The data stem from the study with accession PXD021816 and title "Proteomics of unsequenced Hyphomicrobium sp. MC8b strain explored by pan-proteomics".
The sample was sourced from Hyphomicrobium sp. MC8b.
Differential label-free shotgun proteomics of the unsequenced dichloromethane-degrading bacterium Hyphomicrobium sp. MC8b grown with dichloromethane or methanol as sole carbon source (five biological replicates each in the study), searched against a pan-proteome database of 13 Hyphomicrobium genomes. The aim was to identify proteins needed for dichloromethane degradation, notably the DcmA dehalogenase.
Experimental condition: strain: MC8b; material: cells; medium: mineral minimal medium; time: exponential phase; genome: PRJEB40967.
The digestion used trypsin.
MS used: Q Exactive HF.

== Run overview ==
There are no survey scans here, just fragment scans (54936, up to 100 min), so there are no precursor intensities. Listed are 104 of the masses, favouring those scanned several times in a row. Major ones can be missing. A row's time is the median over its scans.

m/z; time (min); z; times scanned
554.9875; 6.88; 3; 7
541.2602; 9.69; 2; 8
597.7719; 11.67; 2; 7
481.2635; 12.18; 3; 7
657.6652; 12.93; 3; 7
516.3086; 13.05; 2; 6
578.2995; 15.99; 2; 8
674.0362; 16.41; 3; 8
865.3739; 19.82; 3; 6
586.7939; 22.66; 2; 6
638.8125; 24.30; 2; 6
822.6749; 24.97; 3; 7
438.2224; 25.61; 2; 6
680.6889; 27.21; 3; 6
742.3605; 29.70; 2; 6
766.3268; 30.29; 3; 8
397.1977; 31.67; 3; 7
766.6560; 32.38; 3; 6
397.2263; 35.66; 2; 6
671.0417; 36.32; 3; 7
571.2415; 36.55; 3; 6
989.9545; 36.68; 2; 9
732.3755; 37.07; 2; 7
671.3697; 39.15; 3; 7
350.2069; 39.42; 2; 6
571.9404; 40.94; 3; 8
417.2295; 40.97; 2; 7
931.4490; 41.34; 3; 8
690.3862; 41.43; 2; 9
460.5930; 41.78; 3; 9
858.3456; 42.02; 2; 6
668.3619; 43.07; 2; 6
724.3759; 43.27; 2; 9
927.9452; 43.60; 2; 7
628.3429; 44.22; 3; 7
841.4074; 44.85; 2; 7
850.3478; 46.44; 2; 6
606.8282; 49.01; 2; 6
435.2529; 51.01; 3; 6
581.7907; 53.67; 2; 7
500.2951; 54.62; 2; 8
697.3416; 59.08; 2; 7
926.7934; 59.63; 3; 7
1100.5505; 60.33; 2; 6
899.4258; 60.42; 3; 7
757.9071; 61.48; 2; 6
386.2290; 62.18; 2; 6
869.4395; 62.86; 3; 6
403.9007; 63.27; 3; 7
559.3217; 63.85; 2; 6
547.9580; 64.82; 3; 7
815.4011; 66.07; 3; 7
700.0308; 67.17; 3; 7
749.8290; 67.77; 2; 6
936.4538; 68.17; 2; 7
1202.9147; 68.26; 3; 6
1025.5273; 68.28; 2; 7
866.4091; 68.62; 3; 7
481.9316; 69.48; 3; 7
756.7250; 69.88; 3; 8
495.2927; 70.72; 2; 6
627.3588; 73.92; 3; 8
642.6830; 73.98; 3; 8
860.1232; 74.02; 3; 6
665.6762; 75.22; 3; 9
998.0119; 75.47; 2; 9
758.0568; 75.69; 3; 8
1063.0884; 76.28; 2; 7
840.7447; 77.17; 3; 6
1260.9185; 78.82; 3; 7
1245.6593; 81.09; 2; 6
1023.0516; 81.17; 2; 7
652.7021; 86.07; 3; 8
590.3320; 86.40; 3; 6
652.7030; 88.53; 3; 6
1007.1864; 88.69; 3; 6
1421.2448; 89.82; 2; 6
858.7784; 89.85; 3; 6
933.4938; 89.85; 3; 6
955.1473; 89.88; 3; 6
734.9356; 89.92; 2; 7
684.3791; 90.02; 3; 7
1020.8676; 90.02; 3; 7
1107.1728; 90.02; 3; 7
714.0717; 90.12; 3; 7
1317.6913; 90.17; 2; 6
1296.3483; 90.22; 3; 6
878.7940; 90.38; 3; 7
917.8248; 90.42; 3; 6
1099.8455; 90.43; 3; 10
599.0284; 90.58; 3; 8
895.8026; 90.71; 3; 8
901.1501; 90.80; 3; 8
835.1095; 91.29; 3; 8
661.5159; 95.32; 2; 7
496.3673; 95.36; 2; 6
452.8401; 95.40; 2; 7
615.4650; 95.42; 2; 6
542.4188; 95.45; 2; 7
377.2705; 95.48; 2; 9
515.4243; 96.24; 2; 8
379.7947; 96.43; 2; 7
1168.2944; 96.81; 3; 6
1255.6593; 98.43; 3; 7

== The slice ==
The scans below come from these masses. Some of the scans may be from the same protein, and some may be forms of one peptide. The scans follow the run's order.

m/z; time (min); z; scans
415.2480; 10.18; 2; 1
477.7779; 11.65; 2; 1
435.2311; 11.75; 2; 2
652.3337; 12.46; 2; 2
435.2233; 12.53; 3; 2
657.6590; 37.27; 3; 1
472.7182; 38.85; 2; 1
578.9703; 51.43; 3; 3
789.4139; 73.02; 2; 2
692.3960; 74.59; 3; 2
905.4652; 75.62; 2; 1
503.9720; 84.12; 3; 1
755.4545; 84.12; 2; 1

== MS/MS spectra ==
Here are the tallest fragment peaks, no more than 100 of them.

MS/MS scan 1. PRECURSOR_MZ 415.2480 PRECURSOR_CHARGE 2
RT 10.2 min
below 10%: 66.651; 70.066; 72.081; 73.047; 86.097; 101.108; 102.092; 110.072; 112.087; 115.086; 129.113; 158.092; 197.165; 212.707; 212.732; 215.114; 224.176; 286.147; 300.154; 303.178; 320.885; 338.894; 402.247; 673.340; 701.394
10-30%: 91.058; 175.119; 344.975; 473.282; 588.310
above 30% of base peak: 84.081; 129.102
Possible peptides:
- KLDAVAGR (99%)
Matched peaks: imm(V) = 72.081 | imm(K-NH3) = 84.081 | imm(L/I) = 86.097 | a1 = 101.108 | imm(R-NH3) = 112.087 | imm(R) = 129.113 | y1-NH3 = 158.092 | y1 = 175.119 | y2-NH3 = 215.114 | b2-H2O = 224.176 | y3-NH3 = 286.147 | internal LDA = 300.154 | y3 = 303.178 | y4 = 402.247 | y5 = 473.282 | y6 = 588.310 | y7 = 701.394

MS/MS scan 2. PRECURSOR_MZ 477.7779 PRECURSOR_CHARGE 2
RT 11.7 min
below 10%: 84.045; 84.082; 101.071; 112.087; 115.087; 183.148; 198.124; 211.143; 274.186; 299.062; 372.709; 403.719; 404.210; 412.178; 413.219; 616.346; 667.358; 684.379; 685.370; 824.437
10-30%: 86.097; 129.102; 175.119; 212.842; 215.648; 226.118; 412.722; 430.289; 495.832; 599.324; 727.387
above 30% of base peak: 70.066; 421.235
Possible peptides:
- IPQADRVR (90%)
Matched peaks: imm(P) = 70.066 | imm(Q-NH3) = 84.045 | imm(L/I) = 86.097 | imm(Q) = 101.071 | imm(R-NH3) = 112.087 | y1 = 175.119 | a2 = 183.148 | internal PQ-CO = 198.124 | b2 = 211.143 | internal PQ = 226.118 | y2 = 274.186 | y6++ = 372.709 | internal PQAD = 412.178 | y7-NH3++ = 412.722 | y7++ = 421.235 | y3 = 430.289 | y5-NH3 = 599.324 | y5 = 616.346 | y6-NH3 = 727.387 | y7-NH3 = 824.437

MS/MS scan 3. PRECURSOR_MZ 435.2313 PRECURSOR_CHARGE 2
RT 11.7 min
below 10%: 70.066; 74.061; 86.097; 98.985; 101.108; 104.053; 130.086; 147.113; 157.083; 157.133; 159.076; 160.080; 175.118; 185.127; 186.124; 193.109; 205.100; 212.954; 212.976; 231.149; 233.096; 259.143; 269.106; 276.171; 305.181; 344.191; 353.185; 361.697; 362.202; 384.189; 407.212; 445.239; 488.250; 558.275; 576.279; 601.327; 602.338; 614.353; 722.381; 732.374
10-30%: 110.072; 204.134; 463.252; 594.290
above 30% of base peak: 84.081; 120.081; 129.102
Possible peptides:
- FKMTGTGK (99%)
Matched peaks: imm(T) = 74.061 | imm(K-NH3) = 84.081 | imm(K) = 101.108 | imm(M) = 104.053 | imm(F) = 120.081 | y1-H2O = 129.102 | y1-NH3 = 130.086 | y1 = 147.113 | y2-H2O = 186.124 | y2 = 204.134 | b2-NH3 = 259.143 | b2 = 276.171 | y3 = 305.181 | y4-H2O = 344.191 | y7-NH3++ = 353.185 | y7++ = 361.697 | y4 = 362.202 | b3 = 407.212 | y5-H2O = 445.239 | y5 = 463.252 | y6-H2O = 576.279 | y6 = 594.290 | y7 = 722.381

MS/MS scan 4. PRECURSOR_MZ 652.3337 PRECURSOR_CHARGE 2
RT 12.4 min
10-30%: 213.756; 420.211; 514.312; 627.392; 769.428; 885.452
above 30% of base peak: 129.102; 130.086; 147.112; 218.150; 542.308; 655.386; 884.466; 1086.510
Possible peptides:
- ARGTGVLNDSDAK (99%)
Matched peaks: y1-H2O = 129.102 | y1-NH3 = 130.086 | y1 = 147.112 | y2 = 218.150 | y4 = 420.211 | a6 = 514.312 | b6 = 542.308 | a7 = 627.392 | b7 = 655.386 | b8 = 769.428 | b9 = 884.466 | b11 = 1086.510

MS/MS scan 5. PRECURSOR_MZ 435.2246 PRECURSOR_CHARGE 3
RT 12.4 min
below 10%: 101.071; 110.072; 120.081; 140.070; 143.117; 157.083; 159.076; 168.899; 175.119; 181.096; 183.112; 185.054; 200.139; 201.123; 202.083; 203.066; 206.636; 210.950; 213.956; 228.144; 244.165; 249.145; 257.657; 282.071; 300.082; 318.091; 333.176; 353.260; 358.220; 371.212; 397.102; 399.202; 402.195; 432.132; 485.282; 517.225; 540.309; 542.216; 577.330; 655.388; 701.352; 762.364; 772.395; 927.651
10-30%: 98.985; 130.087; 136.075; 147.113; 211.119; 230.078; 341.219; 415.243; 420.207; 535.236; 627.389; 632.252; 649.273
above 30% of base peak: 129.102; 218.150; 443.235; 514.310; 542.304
The same neutral mass as scan 4, at another charge and at about the same time. The peaks in common include that scan's b6, b7, y1, y2 and y4.
Possible peptides:
- ARGTGVLNDSDAK (99%)
Matched peaks: y1-H2O = 129.102 | y1-NH3 = 130.087 | y1 = 147.113 | internal GT = 159.076 | internal DS-H2O = 185.054 | y2-H2O = 200.139 | y2-NH3 = 201.123 | internal ND-CO = 202.083 | internal DS = 203.066 | b2-NH3 = 211.119 | y2 = 218.150 | b2 = 228.144 | internal ND = 230.078 | internal DSD-H2O = 300.082 | internal DSD = 318.091 | y3 = 333.176 | y4-H2O = 402.195 | a5 = 415.243 | y4 = 420.207 | internal NDSD = 432.132 | b5 = 443.235 | a6 = 514.310 | y5-H2O = 517.225 | y5 = 535.236 | b6 = 542.304 | a7 = 627.389 | y6-NH3 = 632.252 | y6 = 649.273 | b7 = 655.388 | y7 = 762.364

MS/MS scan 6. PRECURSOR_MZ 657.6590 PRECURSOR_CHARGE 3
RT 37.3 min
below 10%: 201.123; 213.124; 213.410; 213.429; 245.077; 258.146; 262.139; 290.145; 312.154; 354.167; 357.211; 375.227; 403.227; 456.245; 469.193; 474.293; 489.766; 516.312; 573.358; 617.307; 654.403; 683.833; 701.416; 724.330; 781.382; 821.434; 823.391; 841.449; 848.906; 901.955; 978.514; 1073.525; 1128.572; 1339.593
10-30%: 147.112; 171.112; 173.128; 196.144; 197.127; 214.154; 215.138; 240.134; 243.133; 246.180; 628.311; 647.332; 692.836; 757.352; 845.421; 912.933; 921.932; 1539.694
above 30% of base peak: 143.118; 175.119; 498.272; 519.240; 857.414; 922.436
Possible peptides:
- KESIEEMEHADRLIDR (99%)
Matched peaks: internal SI-CO = 173.128 | y1 = 175.119 | internal SI = 201.123 | internal IE-CO = 215.138 | b2-H2O = 240.134 | internal IE = 243.133 | b2 = 258.146 | y2 = 290.145 | y3 = 403.227 | y8++ = 498.272 | y4 = 516.312 | y10++ = 628.311 | y5-H2O = 654.403 | y11-H2O++ = 683.833 | y11++ = 692.836 | y12++ = 757.352 | y7-NH3 = 841.449 | y14-NH3++ = 848.906 | y14++ = 857.414 | y15-H2O++ = 912.933 | y15++ = 921.932 | y15++ iso1 = 922.436 | y8-NH3 = 978.514

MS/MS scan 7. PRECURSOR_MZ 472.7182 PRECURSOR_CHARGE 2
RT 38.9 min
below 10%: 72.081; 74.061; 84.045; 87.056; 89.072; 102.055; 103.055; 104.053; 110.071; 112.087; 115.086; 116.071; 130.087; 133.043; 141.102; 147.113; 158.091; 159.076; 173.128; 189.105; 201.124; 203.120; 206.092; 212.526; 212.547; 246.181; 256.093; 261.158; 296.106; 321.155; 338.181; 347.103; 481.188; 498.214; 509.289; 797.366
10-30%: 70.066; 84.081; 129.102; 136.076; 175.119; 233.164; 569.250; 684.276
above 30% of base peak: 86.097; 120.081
Possible peptides:
- FLDAC[Carbamidomethyl]YR (99%)
Matched peaks: imm(L/I) = 86.097 | imm(R-NH3) = 112.087 | imm(F) = 120.081 | imm(C(cam)) = 133.043 | imm(Y) = 136.076 | y1-NH3 = 158.091 | y1 = 175.119 | a2 = 233.164 | b2 = 261.158 | y2-NH3 = 321.155 | y2 = 338.181 | internal DAC[Carbamidomethyl] = 347.103 | y3-NH3 = 481.188 | y3 = 498.214 | y4 = 569.250 | y5 = 684.276 | y6 = 797.366

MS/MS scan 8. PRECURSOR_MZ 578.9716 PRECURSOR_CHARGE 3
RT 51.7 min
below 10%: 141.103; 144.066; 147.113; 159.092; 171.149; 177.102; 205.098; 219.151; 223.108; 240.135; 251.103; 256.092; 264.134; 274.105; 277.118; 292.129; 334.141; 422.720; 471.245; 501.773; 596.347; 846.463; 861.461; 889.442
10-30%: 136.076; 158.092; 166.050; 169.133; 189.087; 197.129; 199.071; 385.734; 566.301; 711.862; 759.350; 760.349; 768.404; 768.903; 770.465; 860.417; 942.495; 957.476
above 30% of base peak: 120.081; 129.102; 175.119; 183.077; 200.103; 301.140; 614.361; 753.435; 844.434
Possible peptides: unassigned

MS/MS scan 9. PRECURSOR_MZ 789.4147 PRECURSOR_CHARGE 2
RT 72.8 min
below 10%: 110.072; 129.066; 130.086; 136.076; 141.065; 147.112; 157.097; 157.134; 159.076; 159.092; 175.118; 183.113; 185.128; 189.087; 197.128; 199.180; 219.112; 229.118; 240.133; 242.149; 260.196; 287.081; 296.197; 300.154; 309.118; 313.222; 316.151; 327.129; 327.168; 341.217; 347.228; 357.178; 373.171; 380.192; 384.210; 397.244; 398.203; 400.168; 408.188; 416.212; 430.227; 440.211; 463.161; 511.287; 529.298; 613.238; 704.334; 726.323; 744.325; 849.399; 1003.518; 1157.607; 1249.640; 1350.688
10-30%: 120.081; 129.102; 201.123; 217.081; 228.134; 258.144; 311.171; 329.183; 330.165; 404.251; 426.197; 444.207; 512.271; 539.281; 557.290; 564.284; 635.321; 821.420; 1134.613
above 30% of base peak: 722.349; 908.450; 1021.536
Possible peptides:
- AGVTDLVSVSAC[Propionamide]GSLK (65%)
Matched peaks: b2 = 129.066 | y1-H2O = 129.102 | y1-NH3 = 130.086 | y1 = 147.112 | b3 = 228.134 | internal GVT-H2O = 240.133 | internal GVT = 258.144 | y2 = 260.196 | b4-H2O = 311.171 | internal VTD = 316.151 | b4 = 329.183 | internal TDL = 330.165 | y3 = 347.228 | internal GVTD = 373.171 | y4 = 404.251 | a5 = 416.212 | b5-H2O = 426.197 | b5 = 444.207 | a6 = 529.298 | b6-H2O = 539.281 | b6 = 557.290 | y10-H2O = 1003.518 | y10 = 1021.536 | y11 = 1134.613 | y12 = 1249.640 | y13 = 1350.688

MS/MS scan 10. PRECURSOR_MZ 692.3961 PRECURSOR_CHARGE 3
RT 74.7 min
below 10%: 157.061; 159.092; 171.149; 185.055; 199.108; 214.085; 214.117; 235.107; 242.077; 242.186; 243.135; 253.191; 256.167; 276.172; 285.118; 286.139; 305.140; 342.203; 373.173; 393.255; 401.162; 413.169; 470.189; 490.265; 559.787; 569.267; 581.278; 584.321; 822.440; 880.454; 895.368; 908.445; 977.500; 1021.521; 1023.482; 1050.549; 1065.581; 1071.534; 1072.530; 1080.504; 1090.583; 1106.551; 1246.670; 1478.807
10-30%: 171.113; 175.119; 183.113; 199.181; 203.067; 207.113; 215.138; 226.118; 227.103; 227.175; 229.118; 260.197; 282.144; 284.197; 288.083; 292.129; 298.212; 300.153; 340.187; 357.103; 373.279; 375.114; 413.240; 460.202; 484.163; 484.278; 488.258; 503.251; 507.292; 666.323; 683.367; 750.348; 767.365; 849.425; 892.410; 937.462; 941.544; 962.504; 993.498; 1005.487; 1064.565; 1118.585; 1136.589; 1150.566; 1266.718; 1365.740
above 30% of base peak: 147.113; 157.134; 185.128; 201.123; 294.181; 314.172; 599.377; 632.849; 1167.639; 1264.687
Possible peptides:
- ALEVAIITPPEARDPELLK (99%)
Matched peaks: y1 = 147.113 | a2 = 157.134 | internal VA = 171.113 | b2 = 185.128 | internal TP = 199.108 | internal II-CO = 199.181 | internal EV-CO = 201.123 | internal IT = 215.138 | internal PE = 227.103 | internal II = 227.175 | internal EV = 229.118 | y2-H2O = 242.186 | internal LE = 243.135 | y2 = 260.197 | internal EVA-H2O = 282.144 | internal VAI = 284.197 | internal AII = 298.212 | internal EVA = 300.153 | b3 = 314.172 | internal PEL = 340.187 | internal LEV = 342.203 | y3 = 373.279 | b4 = 413.240 | b5 = 484.278 | internal PEARD = 569.267 | y10++ = 584.321 | y5 = 599.377 | y11++ = 632.849 | internal PPEARD = 666.323 | y12++ = 683.367 | y8 = 941.544 | y10 = 1167.639 | y11-H2O = 1246.670 | y11 = 1264.687 | y12 = 1365.740

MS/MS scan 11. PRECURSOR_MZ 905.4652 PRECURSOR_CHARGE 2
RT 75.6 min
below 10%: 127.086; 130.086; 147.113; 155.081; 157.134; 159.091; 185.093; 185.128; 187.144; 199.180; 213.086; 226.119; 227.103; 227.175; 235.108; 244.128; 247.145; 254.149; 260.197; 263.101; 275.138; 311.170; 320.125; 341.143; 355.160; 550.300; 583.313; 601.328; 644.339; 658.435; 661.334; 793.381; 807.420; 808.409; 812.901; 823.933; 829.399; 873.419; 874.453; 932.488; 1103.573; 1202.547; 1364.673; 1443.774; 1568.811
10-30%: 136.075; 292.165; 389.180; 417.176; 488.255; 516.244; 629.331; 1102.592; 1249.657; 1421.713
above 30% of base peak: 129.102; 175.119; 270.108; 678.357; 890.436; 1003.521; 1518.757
Possible peptides:
- YKPGDFVLPDQFIDR (99%)
Matched peaks: internal PG-CO = 127.086 | imm(Y) = 136.075 | internal PG = 155.081 | y1 = 175.119 | internal PD-CO = 185.093 | internal PD = 213.086 | internal DF-CO = 235.108 | internal FV = 247.145 | internal DF = 263.101 | internal PGD = 270.108 | b2-NH3 = 275.138 | b2 = 292.165 | internal GDF = 320.125 | internal PDQ = 341.143 | internal PGDF = 417.176 | internal PGDFV = 516.244 | y4 = 550.300 | internal PGDFVL = 629.331 | y5-NH3 = 661.334 | y5 = 678.357 | y6 = 793.381 | y14++ = 823.933 | y7-NH3 = 873.419 | y7 = 890.436 | y8 = 1003.521 | y9 = 1102.592 | y10 = 1249.657 | y11 = 1364.673 | y12 = 1421.713 | y13 = 1518.757

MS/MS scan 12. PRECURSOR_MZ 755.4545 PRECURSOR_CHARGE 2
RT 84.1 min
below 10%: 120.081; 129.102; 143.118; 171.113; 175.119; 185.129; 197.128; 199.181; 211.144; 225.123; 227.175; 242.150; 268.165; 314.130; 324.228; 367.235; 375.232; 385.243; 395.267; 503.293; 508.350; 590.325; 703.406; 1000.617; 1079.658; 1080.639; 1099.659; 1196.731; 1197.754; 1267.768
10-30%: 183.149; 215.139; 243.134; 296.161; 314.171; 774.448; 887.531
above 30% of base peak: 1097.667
Possible peptides:
- ELAVPIIALSQLSR (99%)
Matched peaks: internal AV-CO = 143.118 | internal AV = 171.113 | y1 = 175.119 | internal PI-CO = 183.149 | internal LA = 185.129 | internal VP = 197.128 | internal II-CO = 199.181 | internal PI = 211.144 | a2 = 215.139 | b2-H2O = 225.123 | internal II = 227.175 | internal QL = 242.150 | b2 = 243.134 | internal AVP = 268.165 | b3-H2O = 296.161 | b3 = 314.171 | internal PII = 324.228 | y3 = 375.232 | internal IALS = 385.243 | internal PIIA = 395.267 | y4 = 503.293 | internal PIIAL = 508.350 | y5 = 590.325 | y6 = 703.406 | y7 = 774.448 | y8 = 887.531 | y9 = 1000.617 | y10-H2O = 1079.658 | y10-NH3 = 1080.639 | y10 = 1097.667 | y11 = 1196.731 | y12 = 1267.768

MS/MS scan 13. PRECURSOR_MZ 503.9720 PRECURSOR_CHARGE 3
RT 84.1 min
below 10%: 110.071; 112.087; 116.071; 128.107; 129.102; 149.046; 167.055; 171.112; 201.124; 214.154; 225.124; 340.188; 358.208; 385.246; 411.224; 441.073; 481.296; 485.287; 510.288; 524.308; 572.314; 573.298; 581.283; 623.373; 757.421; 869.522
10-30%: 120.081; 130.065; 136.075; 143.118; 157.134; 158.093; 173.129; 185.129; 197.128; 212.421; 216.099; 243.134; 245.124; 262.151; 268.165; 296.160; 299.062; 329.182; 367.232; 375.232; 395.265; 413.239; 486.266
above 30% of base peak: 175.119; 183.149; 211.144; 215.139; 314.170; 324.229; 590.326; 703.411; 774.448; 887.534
Same neutral mass as scan 12, at another charge and at about the same time. The peaks in common include scan 12's b2, b3, y1, y3, y5, y6, y7 and y8.
Possible peptides:
- ELAVPIIALSQLSR (99%)
Matched peaks: imm(R-NH3) = 112.087 | internal AV-CO = 143.118 | internal LA-CO = 157.134 | y1-NH3 = 158.093 | internal AV = 171.112 | internal LS-CO = 173.129 | y1 = 175.119 | internal PI-CO = 183.149 | internal LA = 185.129 | internal VP = 197.128 | internal LS = 201.124 | internal PI = 211.144 | a2 = 215.139 | internal SQ = 216.099 | b2-H2O = 225.124 | b2 = 243.134 | y2-NH3 = 245.124 | y2 = 262.151 | internal AVP = 268.165 | b3-H2O = 296.160 | b3 = 314.170 | internal PII = 324.229 | internal LSQ = 329.182 | y3-NH3 = 358.208 | y3 = 375.232 | a4 = 385.246 | internal PIIA = 395.265 | b4 = 413.239 | y4-H2O = 485.287 | y4-NH3 = 486.266 | b5 = 510.288 | y5-H2O = 572.314 | y5-NH3 = 573.298 | y5 = 590.326 | b6 = 623.373 | y6 = 703.411 | y7-NH3 = 757.421 | y7 = 774.448 | y8-H2O = 869.522 | y8 = 887.534

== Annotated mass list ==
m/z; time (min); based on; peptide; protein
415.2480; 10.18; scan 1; KLDAVAGR; mtnP
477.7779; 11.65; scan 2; IPQADRVR; Uncharacterized protein (A0A1I7N3U8)
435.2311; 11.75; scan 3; FKMTGTGK; rpmI
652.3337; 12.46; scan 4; ARGTGVLNDSDAK; rpmI
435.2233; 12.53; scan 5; ARGTGVLNDSDAK; rpmI
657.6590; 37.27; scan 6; KESIEEMEHADRLIDR; -
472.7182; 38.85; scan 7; FLDAC[Carbamidomethyl]YR; Uncharacterized protein (A0A1I7N3U8)
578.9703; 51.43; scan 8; no label; -
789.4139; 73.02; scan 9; AGVTDLVSVSAC[Propionamide]GSLK (uncertain); mtnP, if the peptide is right
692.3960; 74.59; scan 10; ALEVAIITPPEARDPELLK; mtnP
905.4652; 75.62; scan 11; YKPGDFVLPDQFIDR; mtnP
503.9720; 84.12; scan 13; ELAVPIIALSQLSR; -
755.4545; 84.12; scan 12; ELAVPIIALSQLSR; -

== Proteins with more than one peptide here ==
- Scans 1, 10 and 11: 3 peptides of S-methyl-5'-thioadenosine phosphorylase (mtnP, N0B5S9, Hyphomicrobium denitrificans). These scans cover residues 96-110 and 261-287 of its 290 residues. Scan 9 may belong here too.
- Scans 2 and 7: 2 peptides of Uncharacterized protein (SAMN04488557_1225, A0A1I7N3U8, Hyphomicrobium facile). These scans cover residues 63-69 and 102-109 of its 180 residues.
- Scans 3, 4 and 5: 2 peptides of Large ribosomal subunit protein bL35 (rpmI, A0A1I7MU68, Hyphomicrobium facile). These scans cover residues 14-21 and 44-56 of its 66 residues.